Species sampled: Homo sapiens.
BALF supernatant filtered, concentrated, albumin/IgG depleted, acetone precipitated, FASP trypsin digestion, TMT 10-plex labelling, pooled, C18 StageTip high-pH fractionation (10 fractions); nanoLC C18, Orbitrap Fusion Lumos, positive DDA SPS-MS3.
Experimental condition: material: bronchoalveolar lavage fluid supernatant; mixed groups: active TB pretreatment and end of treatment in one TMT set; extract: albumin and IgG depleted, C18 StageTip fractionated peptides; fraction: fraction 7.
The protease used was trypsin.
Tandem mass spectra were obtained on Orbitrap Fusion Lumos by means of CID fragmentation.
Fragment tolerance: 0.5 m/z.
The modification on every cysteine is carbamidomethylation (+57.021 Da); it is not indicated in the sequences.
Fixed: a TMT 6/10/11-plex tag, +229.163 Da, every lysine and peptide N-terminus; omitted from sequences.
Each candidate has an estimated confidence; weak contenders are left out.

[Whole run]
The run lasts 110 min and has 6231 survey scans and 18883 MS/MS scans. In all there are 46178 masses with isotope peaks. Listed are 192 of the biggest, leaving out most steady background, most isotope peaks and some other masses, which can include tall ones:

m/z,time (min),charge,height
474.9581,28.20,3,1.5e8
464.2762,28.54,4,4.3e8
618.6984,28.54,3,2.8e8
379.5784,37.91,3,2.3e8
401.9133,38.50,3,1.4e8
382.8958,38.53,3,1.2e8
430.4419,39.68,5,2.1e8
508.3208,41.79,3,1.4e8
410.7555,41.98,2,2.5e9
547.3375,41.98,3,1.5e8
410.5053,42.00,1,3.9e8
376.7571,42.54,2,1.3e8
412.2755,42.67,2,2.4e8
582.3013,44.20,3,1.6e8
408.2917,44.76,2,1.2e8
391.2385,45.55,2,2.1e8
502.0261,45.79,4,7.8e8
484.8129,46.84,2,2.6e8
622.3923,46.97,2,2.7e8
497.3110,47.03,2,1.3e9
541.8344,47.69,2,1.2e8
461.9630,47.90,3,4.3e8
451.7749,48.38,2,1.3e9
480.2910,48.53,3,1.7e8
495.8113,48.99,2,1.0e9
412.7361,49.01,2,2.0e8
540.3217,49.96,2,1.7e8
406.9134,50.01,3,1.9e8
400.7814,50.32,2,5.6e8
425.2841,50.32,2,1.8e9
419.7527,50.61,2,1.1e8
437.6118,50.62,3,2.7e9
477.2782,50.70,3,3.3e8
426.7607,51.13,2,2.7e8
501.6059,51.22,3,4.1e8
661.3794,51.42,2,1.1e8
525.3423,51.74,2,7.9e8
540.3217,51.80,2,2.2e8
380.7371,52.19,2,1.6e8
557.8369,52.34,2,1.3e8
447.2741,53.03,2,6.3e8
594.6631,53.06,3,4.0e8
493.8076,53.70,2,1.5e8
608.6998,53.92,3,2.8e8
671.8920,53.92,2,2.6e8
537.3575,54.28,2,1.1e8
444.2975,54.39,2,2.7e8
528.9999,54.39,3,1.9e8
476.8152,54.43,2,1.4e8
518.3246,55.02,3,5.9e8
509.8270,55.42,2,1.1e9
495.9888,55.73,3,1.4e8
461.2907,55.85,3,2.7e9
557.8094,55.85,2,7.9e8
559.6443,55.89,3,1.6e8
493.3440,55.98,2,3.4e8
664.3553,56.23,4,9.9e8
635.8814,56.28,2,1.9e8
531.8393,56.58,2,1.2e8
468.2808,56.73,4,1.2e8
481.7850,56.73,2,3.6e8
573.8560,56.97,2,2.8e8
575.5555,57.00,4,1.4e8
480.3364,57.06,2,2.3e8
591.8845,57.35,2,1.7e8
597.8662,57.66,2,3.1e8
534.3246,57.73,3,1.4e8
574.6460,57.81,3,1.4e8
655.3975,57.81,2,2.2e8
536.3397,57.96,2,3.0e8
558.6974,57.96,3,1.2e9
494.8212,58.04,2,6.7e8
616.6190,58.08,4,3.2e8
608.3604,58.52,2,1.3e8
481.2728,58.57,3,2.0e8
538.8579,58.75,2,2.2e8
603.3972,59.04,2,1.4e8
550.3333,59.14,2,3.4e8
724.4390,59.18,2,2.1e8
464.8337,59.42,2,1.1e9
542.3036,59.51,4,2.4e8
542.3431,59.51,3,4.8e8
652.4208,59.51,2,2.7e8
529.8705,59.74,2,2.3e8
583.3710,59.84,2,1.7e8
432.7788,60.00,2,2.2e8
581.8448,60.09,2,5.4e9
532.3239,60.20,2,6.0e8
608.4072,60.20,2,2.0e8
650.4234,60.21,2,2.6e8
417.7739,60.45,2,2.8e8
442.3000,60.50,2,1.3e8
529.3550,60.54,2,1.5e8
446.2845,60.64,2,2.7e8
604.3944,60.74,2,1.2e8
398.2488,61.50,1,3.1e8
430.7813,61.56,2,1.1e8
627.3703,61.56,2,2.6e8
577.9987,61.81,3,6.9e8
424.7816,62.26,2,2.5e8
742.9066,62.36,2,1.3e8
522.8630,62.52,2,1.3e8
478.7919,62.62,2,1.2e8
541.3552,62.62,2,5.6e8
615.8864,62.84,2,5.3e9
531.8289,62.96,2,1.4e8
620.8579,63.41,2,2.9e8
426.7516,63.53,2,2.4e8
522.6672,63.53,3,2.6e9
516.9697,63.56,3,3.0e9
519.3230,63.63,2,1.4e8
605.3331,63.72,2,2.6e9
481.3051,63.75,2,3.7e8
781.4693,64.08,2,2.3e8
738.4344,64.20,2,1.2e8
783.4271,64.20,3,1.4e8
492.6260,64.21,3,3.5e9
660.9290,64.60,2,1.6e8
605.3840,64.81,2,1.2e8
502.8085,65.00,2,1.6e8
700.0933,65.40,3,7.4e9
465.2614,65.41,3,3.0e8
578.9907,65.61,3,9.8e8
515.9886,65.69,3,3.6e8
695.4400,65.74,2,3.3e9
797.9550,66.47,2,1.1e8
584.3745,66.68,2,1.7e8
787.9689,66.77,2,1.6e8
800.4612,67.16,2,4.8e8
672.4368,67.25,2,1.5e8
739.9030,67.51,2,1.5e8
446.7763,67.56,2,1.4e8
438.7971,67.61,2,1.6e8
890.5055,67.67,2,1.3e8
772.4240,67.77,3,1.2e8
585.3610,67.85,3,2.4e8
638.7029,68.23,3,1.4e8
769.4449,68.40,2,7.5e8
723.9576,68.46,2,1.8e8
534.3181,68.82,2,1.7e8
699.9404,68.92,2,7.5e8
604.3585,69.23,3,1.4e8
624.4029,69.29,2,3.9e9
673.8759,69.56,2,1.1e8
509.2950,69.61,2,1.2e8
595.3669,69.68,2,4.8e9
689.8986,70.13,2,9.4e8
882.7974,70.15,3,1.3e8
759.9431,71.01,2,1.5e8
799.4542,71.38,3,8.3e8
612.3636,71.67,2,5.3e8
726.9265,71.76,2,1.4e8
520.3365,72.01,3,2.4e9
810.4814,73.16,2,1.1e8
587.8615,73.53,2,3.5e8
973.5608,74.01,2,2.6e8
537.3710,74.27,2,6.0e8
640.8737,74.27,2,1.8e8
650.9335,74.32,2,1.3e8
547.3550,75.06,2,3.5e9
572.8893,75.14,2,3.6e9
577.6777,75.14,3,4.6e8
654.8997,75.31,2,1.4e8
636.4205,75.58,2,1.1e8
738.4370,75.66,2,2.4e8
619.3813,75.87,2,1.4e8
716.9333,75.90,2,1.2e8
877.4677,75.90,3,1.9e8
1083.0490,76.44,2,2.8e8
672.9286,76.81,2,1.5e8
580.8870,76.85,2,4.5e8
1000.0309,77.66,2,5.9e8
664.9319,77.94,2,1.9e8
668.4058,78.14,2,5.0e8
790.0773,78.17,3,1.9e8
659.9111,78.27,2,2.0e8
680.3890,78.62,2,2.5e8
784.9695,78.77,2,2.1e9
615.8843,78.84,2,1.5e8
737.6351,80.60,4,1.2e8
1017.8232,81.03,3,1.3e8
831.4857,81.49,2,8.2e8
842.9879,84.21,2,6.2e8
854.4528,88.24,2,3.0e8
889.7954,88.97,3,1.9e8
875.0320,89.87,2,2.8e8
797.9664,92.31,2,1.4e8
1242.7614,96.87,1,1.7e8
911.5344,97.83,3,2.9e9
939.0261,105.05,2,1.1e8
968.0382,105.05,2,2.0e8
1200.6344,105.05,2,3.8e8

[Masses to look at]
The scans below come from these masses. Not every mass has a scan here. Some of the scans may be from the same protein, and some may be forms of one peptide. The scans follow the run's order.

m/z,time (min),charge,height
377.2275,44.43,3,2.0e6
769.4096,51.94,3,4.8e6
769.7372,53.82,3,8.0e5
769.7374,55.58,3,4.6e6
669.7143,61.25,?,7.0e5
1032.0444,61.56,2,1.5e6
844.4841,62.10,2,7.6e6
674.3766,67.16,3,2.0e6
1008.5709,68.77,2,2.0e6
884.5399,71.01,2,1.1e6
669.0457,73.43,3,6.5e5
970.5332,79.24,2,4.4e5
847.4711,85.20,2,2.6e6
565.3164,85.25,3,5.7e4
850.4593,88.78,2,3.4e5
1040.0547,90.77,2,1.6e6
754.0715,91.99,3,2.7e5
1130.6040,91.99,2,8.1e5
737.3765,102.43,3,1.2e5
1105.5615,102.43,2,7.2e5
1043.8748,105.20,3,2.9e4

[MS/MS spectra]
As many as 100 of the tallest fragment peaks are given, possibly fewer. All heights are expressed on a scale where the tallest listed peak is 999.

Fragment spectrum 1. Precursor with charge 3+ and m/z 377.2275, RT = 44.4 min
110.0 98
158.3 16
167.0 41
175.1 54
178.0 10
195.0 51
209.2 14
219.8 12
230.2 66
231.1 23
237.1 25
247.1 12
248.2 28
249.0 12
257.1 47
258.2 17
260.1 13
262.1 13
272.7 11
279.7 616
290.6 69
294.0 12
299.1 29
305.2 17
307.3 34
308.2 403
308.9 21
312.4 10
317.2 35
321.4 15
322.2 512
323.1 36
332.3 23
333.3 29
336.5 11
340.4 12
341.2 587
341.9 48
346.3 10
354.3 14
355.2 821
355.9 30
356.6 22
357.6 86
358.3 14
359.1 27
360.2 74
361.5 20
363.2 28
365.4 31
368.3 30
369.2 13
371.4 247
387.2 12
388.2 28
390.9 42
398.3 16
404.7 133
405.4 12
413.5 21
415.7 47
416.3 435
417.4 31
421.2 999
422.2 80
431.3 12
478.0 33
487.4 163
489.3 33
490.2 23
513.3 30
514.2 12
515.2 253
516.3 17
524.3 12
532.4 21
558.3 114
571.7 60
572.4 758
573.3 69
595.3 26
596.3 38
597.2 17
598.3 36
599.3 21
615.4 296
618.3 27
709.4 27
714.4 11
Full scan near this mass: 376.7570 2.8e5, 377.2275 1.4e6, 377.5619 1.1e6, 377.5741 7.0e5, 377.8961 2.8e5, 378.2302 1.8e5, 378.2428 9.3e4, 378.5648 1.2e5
Leading candidate: SVVGHVFR
ID confidence: 99%
Assignments:
110.0	imm. H
175.1	y1
279.7	y4(2+)
308.2	y5(2+)
317.2	b1
322.2	y2
355.2	b5(2+)
357.6	y6(2+)
371.4	precursor-18(3+)
388.2	a2
404.7	b6(2+)
416.3	b2
417.4	b2 iso1
421.2	y3
422.2	y3 iso1
487.4	a3
515.2	b3
516.3	b3 iso1
558.3	y4
572.4	b4
573.3	b4 iso1
615.4	y5
709.4	b5

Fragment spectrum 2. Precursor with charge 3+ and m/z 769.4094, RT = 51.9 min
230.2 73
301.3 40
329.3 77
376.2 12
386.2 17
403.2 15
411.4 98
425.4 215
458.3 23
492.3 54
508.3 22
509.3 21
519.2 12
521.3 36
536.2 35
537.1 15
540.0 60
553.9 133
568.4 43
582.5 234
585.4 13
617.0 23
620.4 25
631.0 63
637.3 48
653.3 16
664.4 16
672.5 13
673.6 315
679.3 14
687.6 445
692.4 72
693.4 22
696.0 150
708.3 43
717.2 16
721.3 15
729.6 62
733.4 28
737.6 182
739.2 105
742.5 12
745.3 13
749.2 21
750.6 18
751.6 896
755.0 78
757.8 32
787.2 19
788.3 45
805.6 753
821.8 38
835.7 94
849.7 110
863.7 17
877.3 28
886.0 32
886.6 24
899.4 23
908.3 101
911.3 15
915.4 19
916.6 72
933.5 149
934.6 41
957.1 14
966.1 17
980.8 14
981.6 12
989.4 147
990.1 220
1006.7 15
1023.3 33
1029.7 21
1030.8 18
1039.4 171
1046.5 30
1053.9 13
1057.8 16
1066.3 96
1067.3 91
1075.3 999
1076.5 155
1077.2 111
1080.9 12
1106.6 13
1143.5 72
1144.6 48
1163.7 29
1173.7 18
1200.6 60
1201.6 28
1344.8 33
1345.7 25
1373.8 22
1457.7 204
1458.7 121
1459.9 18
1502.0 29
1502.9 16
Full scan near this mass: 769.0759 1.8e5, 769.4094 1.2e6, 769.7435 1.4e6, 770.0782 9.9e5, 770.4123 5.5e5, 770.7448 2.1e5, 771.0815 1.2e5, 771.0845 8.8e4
Leading candidate: VYKPCGPIQPATCNSR
ID confidence: 99%
Assignments:
301.3	a1
329.3	b1
425.4	b3(2+)
492.3	b2
536.2	y4
537.1	y4 iso1
553.9	b5(2+)
582.5	b6(2+)
620.4	y5-17
631.0	b7(2+)
637.3	y5
687.6	b8(2+)
708.3	y6
729.6	y13(2+)
751.6	b9(2+)
788.3	y7-17
805.6	y7
821.8	a3
835.7	b11(2+)
849.7	b3
908.3	y14(2+)
933.5	y8
934.6	y8 iso1
989.4	y15(2+)
1023.3	b14(2+)
1046.5	y9
1143.5	y10
1144.6	y10 iso1
1163.7	b6
1200.6	y11
1201.6	y11 iso1
1373.8	b8
1457.7	y13
1458.7	y13 iso1
1502.0	b9
1502.9	b9 iso1

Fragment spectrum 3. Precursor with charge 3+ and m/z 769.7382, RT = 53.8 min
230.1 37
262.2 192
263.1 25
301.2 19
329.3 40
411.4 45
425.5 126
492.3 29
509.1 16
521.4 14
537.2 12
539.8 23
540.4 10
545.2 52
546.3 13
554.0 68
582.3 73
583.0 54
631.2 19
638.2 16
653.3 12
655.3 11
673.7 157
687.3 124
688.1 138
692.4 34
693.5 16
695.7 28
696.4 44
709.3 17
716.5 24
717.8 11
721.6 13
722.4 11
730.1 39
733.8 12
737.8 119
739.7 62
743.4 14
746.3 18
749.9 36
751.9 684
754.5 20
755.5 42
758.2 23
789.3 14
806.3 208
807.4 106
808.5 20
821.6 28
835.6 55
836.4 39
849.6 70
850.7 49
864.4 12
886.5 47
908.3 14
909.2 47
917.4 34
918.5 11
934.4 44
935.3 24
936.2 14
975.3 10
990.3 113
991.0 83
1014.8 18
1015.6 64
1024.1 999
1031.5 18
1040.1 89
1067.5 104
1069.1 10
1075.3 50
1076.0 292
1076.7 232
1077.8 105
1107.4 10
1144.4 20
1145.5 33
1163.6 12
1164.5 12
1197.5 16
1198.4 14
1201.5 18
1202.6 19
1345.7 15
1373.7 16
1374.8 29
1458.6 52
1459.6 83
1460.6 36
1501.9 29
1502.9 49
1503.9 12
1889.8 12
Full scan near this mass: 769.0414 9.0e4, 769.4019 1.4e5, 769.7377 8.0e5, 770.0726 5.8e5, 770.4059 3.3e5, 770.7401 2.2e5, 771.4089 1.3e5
Relative to scan 2, this peptide measures about 0.99 Da heavier. Recurring here: that scan's b3, b3(2+), b5(2+), b6(2+), b8(2+), b9, b9(2+) and b11(2+).
Leading candidate: VYKPCGPIQPATCN(deam)SR
ID confidence: 98%
Assignments:
262.2	y2
329.3	b1
425.5	b3(2+)
492.3	b2
554.0	b5(2+)
582.3	b6(2+)
687.3	b8(2+)
730.1	y13(2+)
751.9	b9(2+)
806.3	y7
807.4	y7 iso1
821.6	a3
835.6	b11(2+)
849.6	b3
850.7	b3 iso1
917.4	y8-17
918.5	y8-17 iso1
934.4	y8
935.3	y8 iso1
990.3	y15(2+)
1067.5	b15(2+)
1144.4	y10
1458.6	y13
1501.9	b9

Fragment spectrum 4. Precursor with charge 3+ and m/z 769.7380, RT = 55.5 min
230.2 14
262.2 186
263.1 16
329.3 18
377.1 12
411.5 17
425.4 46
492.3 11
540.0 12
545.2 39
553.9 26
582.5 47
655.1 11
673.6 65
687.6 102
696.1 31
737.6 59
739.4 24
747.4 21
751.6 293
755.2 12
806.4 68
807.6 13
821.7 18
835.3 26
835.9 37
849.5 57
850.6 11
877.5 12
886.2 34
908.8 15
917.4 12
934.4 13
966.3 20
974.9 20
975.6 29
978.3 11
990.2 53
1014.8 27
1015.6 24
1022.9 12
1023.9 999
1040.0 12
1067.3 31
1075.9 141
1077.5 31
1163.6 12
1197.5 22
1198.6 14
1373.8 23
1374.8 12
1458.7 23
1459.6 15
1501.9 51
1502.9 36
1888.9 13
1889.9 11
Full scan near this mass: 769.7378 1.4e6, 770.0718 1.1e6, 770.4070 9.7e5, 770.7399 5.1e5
The same precursor as scan 3, but 2 min later. The peaks in common include that scan's b9(2+), b11(2+), b15(2+), y2, y7, y8, y13 and y15(2+).
Leading candidate: VYKPCGPIQPATCN(deam)SR
ID confidence: 98%
Assignments:
262.2	y2
425.4	b3(2+)
492.3	b2
553.9	b5(2+)
582.5	b6(2+)
687.6	b8(2+)
751.6	b9(2+)
806.4	y7
835.9	b11(2+)
849.5	b3
850.6	b3 iso1
886.2	b12(2+)
934.4	y8
966.3	b13(2+)
990.2	y15(2+)
1014.8	b14-18(2+)
1023.9	b14(2+)
1067.3	b15(2+)
1373.8	b8
1374.8	b8 iso1
1458.7	y13
1459.6	y13 iso1
1501.9	b9
1502.9	b9 iso1

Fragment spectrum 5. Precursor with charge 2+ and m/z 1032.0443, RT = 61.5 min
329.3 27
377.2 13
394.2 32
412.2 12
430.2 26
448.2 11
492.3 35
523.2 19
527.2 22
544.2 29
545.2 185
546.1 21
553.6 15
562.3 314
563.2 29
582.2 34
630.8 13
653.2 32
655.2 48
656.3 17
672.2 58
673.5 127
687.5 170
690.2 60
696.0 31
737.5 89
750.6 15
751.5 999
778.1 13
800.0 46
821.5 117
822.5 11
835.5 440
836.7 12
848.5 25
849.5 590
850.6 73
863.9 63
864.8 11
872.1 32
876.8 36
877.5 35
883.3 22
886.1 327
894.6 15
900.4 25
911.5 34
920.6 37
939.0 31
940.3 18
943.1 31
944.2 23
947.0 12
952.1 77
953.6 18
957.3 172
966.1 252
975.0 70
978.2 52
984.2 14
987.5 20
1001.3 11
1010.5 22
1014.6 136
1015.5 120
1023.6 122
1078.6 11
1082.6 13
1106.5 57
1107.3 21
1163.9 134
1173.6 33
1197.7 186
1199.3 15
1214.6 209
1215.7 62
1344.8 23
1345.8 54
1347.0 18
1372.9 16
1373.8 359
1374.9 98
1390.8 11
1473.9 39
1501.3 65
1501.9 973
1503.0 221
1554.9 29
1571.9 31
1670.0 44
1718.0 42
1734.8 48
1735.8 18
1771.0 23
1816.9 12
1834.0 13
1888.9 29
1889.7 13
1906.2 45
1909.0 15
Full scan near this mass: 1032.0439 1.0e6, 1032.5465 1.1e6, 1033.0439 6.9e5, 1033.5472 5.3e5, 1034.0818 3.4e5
Against scan 2, the neutral mass is about 243.13 Da lighter. The peaks in common include that scan's b2, b3, b6, b8, b8(2+), b9, b9(2+) and b11(2+). Shifted by that mass: that scan's y5 to 394.2 (y3 here), y7 to 562.3 (y5 here), y8 to 690.2 (y6 here), y10 to 900.4 (y8 here), y11 to 957.3 (y9 here).
Leading candidate: VYKPCGPIQPATCN
ID confidence: 99%
Assignments:
329.3	b1
394.2	y3
492.3	b2
544.2	y5-18
545.2	y5-17
546.1	y5-17 iso1
562.3	y5
563.2	y5 iso1
672.2	y6-18
687.5	b8(2+)
690.2	y6
751.5	b9(2+)
800.0	b10(2+)
821.5	a3
835.5	b11(2+)
849.5	b3
850.6	b3 iso1
883.3	y8-17
886.1	b12(2+)
900.4	y8
957.3	y9
966.1	b13(2+)
1106.5	b5
1163.9	b6
1197.7	y11-17
1214.6	y11
1215.7	y11 iso1
1345.8	a8
1373.8	b8
1374.9	b8 iso1
1473.9	a9
1501.9	b9
1503.0	b9 iso1
1554.9	y12-17
1571.9	y12
1670.0	b11
1718.0	y13-17
1734.8	y13
1735.8	y13 iso1
1771.0	b12

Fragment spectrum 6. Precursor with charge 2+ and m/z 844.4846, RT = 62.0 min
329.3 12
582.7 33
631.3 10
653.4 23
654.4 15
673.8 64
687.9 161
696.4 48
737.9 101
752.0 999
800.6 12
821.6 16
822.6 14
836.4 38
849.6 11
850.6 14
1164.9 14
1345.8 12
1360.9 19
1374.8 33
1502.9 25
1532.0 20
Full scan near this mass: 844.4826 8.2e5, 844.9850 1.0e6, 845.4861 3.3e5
Relative to scan 5, this peptide measures about 375.12 Da lighter. The peaks in common include that scan's b1, b3 and b8(2+).
Leading candidate: VYKPCGPIQPA
ID confidence: 80%
Competing matches: another sequence or form - 20%
Assignments:
329.3	b1
582.7	b6(2+)
687.9	b8(2+)
836.4	precursor-17(2+)
849.6	b3

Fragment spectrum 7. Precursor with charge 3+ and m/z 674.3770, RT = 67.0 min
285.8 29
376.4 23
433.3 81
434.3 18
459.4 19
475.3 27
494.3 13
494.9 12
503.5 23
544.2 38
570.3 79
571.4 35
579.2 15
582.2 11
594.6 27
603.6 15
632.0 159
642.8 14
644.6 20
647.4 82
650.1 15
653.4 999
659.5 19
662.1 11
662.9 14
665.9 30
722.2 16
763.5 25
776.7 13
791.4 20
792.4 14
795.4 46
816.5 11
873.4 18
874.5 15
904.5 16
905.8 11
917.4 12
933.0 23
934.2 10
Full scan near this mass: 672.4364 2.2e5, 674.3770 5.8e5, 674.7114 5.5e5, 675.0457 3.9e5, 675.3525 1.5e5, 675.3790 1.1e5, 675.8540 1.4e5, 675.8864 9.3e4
Leading candidate: SM(ox)DIVLTVTM(ox)VHGK
ID confidence: 90%
Assignments:
285.8	y3(2+)
376.4	y1
433.3	y2
434.3	y2 iso1
503.5	b7(2+)
570.3	y3
571.4	y3 iso1
594.6	b9-18(2+)
763.5	a5
795.4	b12(2+)

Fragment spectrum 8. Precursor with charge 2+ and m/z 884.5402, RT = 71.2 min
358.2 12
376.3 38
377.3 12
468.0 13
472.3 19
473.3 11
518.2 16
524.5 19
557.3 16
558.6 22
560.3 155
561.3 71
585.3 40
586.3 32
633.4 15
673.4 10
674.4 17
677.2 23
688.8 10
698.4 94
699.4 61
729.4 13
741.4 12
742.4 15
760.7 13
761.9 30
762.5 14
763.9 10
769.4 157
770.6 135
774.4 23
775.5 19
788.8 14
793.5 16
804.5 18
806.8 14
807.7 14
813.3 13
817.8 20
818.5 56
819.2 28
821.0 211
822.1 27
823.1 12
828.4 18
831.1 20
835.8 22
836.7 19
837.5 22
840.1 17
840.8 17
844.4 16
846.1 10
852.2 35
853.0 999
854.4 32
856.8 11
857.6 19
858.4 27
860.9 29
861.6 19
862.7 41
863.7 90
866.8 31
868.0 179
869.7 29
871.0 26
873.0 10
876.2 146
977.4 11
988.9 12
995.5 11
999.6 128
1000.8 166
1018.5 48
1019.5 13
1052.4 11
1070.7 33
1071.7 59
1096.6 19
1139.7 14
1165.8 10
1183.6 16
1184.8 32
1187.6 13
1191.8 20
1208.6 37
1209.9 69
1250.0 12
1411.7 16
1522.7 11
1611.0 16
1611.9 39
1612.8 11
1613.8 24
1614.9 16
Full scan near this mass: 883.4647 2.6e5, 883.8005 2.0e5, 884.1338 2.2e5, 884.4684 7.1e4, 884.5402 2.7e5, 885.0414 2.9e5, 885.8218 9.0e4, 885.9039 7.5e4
Leading candidate: QNLLAPQTLPSK
ID confidence: 99%
Assignments:
376.3	y1
377.3	y1 iso1
560.3	y3
561.3	y3 iso1
585.3	b3
698.4	b4
769.4	b5
774.4	y5
876.2	precursor-17(2+)
999.6	y7
1070.7	y8
1191.8	b9-17
1208.6	b9

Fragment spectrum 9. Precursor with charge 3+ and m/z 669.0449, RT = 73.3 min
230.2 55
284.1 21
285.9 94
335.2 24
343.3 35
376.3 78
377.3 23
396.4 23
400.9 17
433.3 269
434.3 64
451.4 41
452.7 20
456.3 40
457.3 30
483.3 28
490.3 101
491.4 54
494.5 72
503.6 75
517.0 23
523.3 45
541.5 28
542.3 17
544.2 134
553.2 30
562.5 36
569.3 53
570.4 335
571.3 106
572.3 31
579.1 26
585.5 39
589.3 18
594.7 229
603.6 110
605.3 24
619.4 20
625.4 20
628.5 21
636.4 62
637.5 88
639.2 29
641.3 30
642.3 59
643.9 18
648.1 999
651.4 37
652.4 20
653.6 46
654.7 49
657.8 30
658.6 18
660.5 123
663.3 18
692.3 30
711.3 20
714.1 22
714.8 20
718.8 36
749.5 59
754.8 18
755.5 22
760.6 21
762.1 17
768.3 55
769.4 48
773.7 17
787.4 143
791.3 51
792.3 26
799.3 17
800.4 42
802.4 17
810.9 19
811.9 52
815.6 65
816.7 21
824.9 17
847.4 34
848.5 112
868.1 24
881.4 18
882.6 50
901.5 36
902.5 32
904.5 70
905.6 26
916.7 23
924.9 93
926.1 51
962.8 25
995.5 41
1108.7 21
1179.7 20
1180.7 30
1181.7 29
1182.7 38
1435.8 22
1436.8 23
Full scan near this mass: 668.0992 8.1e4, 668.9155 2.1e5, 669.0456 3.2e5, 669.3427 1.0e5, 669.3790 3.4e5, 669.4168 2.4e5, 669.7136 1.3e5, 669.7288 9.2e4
Compared with scan 7, this peptide measures about 16.00 Da lighter. Shared peaks include that scan's y1, y2, y3 and y3(2+).
Leading candidate: SM(ox)DIVLTVTMVHGK
ID confidence: 99%
Assignments:
285.9	y3(2+)
376.3	y1
377.3	y1 iso1
433.3	y2
434.3	y2 iso1
570.4	y3
571.3	y3 iso1
579.1	b3
603.6	b9(2+)
692.3	b4
714.1	y11(2+)
791.3	b5
792.3	b5 iso1
800.4	y5
901.5	y6
904.5	b6
905.6	b6 iso1
1435.8	b11
1436.8	b11 iso1

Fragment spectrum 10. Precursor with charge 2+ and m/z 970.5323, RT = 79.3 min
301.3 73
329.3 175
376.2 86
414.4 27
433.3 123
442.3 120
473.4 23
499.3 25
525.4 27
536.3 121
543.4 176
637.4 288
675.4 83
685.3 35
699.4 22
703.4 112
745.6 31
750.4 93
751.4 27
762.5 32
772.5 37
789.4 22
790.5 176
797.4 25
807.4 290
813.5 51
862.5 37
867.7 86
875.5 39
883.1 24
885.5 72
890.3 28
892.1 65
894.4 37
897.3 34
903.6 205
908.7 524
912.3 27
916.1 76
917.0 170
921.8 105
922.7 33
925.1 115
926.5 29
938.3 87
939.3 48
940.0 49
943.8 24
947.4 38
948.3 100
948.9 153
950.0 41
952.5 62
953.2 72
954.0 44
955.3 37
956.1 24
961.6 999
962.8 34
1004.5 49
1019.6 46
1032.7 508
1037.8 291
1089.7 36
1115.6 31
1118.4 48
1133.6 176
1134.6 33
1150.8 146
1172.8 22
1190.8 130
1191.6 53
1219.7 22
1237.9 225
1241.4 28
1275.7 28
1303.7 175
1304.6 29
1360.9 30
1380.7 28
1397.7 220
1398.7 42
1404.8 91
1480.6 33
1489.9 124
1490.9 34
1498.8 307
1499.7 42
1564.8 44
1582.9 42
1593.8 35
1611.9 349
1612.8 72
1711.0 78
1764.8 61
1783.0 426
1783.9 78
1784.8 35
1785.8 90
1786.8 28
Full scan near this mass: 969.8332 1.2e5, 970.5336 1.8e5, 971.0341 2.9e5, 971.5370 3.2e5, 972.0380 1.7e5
Leading candidate: VLTCSLETGLTCK
ID confidence: 99%
Assignments:
301.3	a1
329.3	b1
376.2	y1
414.4	a2
442.3	b2
525.4	b3-18
536.3	y2
543.4	b3
637.4	y3
675.4	a4
699.4	y10(2+)
703.4	b4
750.4	y4
751.4	y4 iso1
762.5	a5
772.5	b5-18
789.4	y5-18
790.5	b5
807.4	y5
875.5	a6
885.5	b6-18
903.6	b6
908.7	y6
961.6	precursor-18(2+)
1019.6	y7-18
1032.7	b7
1037.8	y7
1115.6	b8-18
1133.6	b8
1134.6	b8 iso1
1150.8	y8
1172.8	b9-18
1190.8	b9
1191.6	b9 iso1
1219.7	y9-18
1237.9	y9
1303.7	b10
1304.6	b10 iso1
1380.7	y10-17
1397.7	y10
1398.7	y10 iso1
1404.8	b11
1498.8	y11
1499.7	y11 iso1
1564.8	b12
1593.8	y12-18
1611.9	y12
1612.8	y12 iso1

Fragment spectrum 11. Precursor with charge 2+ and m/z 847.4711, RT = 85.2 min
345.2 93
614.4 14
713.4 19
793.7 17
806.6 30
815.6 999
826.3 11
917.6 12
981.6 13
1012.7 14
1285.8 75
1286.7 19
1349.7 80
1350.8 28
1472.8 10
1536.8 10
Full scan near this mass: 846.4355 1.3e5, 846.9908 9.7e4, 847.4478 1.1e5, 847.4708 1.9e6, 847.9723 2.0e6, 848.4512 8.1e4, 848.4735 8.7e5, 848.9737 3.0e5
Leading candidate: N(deam)GVLVSVLGTTTM(ox)R
ID confidence: 90%
Assignments:
345.2	b1
614.4	b4
713.4	b5
1349.7	y13
1350.8	y13 iso1

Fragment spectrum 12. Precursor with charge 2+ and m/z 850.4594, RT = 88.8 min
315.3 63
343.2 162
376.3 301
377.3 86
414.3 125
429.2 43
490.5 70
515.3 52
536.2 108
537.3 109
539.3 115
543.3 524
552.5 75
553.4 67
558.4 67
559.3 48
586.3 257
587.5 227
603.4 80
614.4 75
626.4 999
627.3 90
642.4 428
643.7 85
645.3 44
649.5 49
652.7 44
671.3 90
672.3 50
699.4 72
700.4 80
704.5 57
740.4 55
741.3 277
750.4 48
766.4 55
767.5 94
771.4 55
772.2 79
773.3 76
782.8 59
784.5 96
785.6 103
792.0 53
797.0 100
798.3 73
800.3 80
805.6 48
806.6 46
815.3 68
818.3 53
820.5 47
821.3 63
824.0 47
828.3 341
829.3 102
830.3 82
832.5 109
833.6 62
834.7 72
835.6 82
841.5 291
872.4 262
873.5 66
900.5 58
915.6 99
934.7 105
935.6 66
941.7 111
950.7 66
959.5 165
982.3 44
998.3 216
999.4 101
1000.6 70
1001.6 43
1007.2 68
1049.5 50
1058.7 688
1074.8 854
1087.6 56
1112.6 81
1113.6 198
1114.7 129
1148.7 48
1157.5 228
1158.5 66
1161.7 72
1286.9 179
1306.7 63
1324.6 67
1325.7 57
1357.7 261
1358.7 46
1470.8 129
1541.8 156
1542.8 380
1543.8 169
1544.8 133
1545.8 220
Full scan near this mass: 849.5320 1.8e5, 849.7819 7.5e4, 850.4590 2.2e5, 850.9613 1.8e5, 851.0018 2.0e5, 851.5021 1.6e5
Leading candidate: LAEVWMDSYK
ID confidence: 99%
Assignments:
315.3	a1
343.2	b1
376.3	y1
377.3	y1 iso1
414.3	b2
515.3	a3
539.3	y2
543.3	b3
614.4	a4
626.4	y3
627.3	y3 iso1
642.4	b4
643.7	y8(2+)
741.3	y4
828.3	b5
829.3	b5 iso1
841.5	precursor-18(2+)
872.4	y5
873.5	y5 iso1
959.5	b6
1058.7	y6
1157.5	y7
1158.5	y7 iso1
1161.7	b8
1306.7	b9-18
1324.6	b9
1325.7	b9 iso1
1357.7	y9
1358.7	y9 iso1

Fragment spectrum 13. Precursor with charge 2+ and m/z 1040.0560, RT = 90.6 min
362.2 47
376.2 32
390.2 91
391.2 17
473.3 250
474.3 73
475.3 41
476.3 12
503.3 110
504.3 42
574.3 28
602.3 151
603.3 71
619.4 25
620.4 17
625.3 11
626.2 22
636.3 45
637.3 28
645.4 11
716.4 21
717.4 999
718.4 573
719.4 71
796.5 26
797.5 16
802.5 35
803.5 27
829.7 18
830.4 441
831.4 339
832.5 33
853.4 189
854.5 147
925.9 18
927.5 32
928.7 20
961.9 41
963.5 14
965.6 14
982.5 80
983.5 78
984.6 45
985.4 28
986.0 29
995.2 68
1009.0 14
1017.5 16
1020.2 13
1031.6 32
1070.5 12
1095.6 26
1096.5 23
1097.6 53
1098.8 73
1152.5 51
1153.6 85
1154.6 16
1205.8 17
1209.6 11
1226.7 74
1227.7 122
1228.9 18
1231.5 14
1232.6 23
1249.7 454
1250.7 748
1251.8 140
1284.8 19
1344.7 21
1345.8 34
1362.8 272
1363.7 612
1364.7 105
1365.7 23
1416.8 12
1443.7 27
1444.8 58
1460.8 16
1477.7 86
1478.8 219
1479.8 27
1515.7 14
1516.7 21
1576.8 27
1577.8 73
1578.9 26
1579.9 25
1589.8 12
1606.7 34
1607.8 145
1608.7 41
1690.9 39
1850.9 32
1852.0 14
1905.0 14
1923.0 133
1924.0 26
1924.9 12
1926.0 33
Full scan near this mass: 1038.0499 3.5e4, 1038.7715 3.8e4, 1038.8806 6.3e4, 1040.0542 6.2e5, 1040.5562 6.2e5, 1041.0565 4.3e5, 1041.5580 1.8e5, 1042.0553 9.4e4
Leading candidate: CLVDLPGLEGCYPK
ID confidence: 99%
Assignments:
362.2	a1
376.2	y1
390.2	b1
391.2	b1 iso1
473.3	y2
474.3	y2 iso1
503.3	b2
504.3	b2 iso1
574.3	a3
602.3	b3
603.3	b3 iso1
619.4	y3-17
636.3	y3
717.4	b4
718.4	b4 iso1
796.5	y4
797.5	y4 iso1
802.5	a5
830.4	b5
853.4	y5
927.5	b6
928.7	b6 iso1
982.5	y6
984.6	b7
985.4	b7 iso1
1095.6	y7
1097.6	b8
1152.5	y8
1226.7	b9
1232.6	y9-17
1249.7	y9
1344.7	y10-18
1345.8	y10-17
1362.8	y10
1443.7	b11
1477.7	y11
1576.8	y12
1606.7	b12

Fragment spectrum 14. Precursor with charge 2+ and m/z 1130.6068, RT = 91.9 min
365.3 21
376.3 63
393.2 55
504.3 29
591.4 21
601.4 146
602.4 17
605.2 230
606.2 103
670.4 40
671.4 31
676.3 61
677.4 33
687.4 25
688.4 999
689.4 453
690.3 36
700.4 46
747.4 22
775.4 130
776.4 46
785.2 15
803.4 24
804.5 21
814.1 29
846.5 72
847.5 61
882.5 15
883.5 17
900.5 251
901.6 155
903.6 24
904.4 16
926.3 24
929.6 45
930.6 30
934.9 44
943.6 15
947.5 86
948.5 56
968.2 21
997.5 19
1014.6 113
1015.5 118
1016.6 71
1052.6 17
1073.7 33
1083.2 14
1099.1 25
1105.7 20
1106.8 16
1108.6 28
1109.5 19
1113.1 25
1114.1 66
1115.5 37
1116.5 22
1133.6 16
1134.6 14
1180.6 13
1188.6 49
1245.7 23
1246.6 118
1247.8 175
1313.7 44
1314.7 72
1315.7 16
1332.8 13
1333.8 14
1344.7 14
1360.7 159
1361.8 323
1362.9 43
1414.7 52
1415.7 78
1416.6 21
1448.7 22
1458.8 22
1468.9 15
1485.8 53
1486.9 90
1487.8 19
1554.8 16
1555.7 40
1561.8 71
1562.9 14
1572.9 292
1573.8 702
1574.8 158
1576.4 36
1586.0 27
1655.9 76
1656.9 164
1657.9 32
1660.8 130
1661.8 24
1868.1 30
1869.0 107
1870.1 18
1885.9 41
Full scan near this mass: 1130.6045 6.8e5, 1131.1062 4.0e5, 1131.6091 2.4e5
Leading candidate: YPDAVATWLNPDPSQK
ID confidence: 99%
Assignments:
365.3	a1
376.3	y1
393.2	b1
504.3	y2
591.4	y3
605.2	b3
606.2	b3 iso1
670.4	y4-18
676.3	b4
677.4	b4 iso1
688.4	y4
689.4	y4 iso1
747.4	a5
775.4	b5
776.4	b5 iso1
803.4	y5
846.5	b6
900.5	y6
901.6	y6 iso1
929.6	b7-18
930.6	b7-18 iso1
947.5	b7
948.5	b7 iso1
1014.6	y7
1115.5	b8-18
1116.5	b8-18 iso1
1133.6	b8
1134.6	b8 iso1
1246.6	b9
1313.7	y9
1360.7	b10
1414.7	y10
1485.8	y11
1554.8	b12-18
1555.7	b12-17
1572.9	b12
1655.9	y13

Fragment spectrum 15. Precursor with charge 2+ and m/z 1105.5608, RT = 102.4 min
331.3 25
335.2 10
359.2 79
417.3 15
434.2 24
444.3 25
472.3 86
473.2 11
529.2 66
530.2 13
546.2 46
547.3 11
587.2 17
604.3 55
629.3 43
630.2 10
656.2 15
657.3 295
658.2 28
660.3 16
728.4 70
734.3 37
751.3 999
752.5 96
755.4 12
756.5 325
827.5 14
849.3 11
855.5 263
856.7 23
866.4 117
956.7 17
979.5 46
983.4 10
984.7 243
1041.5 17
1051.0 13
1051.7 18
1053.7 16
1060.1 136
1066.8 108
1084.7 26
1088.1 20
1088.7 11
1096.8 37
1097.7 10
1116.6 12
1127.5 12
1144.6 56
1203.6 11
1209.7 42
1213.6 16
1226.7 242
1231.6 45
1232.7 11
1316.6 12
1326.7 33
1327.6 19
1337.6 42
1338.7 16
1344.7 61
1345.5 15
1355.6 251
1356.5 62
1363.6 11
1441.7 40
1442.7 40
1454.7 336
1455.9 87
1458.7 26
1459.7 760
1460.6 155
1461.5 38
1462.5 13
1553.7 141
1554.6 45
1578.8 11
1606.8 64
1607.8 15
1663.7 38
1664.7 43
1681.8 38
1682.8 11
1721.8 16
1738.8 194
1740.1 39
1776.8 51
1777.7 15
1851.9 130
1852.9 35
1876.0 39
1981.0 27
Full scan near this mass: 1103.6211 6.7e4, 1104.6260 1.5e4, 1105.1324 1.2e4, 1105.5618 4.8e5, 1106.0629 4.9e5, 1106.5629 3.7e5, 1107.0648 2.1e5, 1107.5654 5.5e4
Leading candidate: ELGQVVECSLDFGLVCR
ID confidence: 99%
Assignments:
331.3	a1
335.2	y2
359.2	b1
434.2	y3
444.3	a2
472.3	b2
473.2	b2 iso1
604.3	y5
629.3	a4
657.3	b4
658.2	b4 iso1
734.3	y6-17
751.3	y6
752.5	y6 iso1
756.5	b5
855.5	b6
866.4	y7
979.5	y8
984.7	b7
1096.8	precursor-18(2+)
1144.6	b8
1213.6	b9-18
1226.7	y10
1231.6	b9
1232.7	b9 iso1
1326.7	b10-18
1327.6	b10-18 iso1
1337.6	y11-18
1338.7	y11-18 iso1
1344.7	b10
1355.6	y11
1356.5	y11 iso1
1441.7	b11-18
1442.7	b11-17
1454.7	y12
1455.9	y12 iso1
1459.7	b11
1460.6	b11 iso1
1553.7	y13
1554.6	y13 iso1
1606.8	b12
1607.8	b12 iso1
1664.7	y14-17
1681.8	y14
1682.8	y14 iso1
1738.8	y15
1776.8	b14
1777.7	b14 iso1
1851.9	y16
1852.9	y16 iso1
1876.0	b15

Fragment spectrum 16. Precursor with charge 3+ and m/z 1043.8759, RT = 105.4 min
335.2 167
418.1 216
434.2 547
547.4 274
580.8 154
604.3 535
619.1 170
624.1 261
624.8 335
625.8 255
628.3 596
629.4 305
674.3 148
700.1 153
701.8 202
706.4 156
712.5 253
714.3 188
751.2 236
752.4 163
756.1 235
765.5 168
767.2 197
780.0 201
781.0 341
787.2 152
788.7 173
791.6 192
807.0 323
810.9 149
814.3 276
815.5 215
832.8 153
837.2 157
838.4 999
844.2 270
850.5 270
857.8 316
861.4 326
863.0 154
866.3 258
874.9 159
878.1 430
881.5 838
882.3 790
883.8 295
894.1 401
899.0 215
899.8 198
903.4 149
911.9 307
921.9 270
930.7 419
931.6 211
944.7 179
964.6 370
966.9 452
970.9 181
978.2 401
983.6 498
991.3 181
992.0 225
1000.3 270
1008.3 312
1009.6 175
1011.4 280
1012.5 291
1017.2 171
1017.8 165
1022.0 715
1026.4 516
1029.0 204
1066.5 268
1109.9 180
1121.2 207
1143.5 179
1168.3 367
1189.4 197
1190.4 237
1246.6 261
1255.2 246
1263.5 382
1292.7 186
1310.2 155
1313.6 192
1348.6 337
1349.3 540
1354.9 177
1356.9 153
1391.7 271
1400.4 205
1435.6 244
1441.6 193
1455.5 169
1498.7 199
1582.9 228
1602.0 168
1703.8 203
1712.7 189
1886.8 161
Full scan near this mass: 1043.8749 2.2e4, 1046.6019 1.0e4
Leading candidate: AQAQPGVPLGELGQVVECSLDFGLVCR selected as M+1
ID confidence: 90%
Assignments:
335.2	y2
434.2	y3
604.3	y5
628.3	b4
629.4	b4 iso1
788.7	b14(2+)
838.4	b15(2+)
866.3	y7
881.5	b7
1066.5	y9
1263.5	b22(2+)
1348.6	b24(2+)

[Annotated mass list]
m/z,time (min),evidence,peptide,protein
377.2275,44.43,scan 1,SVVGHVFR,GALNT6 (or a close relative)
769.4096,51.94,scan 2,VYKPCGPIQPATCNSR,MUC5B
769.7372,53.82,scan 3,VYKPCGPIQPATCN(deam)SR,MUC5B
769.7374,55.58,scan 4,VYKPCGPIQPATCN(deam)SR,MUC5B
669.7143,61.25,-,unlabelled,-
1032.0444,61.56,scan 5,VYKPCGPIQPATCN,MUC5B
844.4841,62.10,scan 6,VYKPCGPIQPA (uncertain),"MUC5B, if the peptide is right"
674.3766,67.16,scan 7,SM(ox)DIVLTVTM(ox)VHGK,MUC5B
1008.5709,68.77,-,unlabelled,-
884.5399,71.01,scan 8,QNLLAPQTLPSK,SPP1
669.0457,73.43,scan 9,SM(ox)DIVLTVTMVHGK,MUC5B
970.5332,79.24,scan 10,VLTCSLETGLTCK,MUC5B
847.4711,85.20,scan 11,N(deam)GVLVSVLGTTTM(ox)R,MUC5B
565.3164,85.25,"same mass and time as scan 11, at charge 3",N(deam)GVLVSVLGTTTM(ox)R,MUC5B
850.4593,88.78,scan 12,LAEVWMDSYK,GALNT6
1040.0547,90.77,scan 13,CLVDLPGLEGCYPK,MUC5B
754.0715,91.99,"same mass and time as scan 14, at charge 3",YPDAVATWLNPDPSQK,SPP1 (or a close relative)
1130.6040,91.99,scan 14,YPDAVATWLNPDPSQK,SPP1 (or a close relative)
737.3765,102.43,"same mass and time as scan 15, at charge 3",ELGQVVECSLDFGLVCR,MUC5B
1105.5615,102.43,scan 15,ELGQVVECSLDFGLVCR,MUC5B
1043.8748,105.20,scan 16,AQAQPGVPLGELGQVVECSLDFGLVCR selected as M+1,MUC5B

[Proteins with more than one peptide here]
- Scans 1 and 12: 2 peptides of Polypeptide N-acetylgalactosaminyltransferase 6 (GALNT6, Q8NCL4). These scans cover residues 403-410 and 431-440 of its 622 residues. 1 of the peptides could also come from a close relative.
- Scans 2, 3, 4, 5, 7, 9, 10, 11, 13, 15 and 16: 8 peptides of Mucin-5B (MUC5B, Q9HC84). These scans cover residues 1186-1199, 1846-1858, 2372-2388, 4176-4202, 5142-5155, 5174-5187 and 5364-5379 of its 5762 residues. Scan 6 may belong here too.
- Scans 8 and 14: 2 peptides of Isoform 2 of Osteopontin (SPP1, P10451-5). These scans cover residues 36-63 of its 300 residues. 1 of the peptides could also come from a close relative.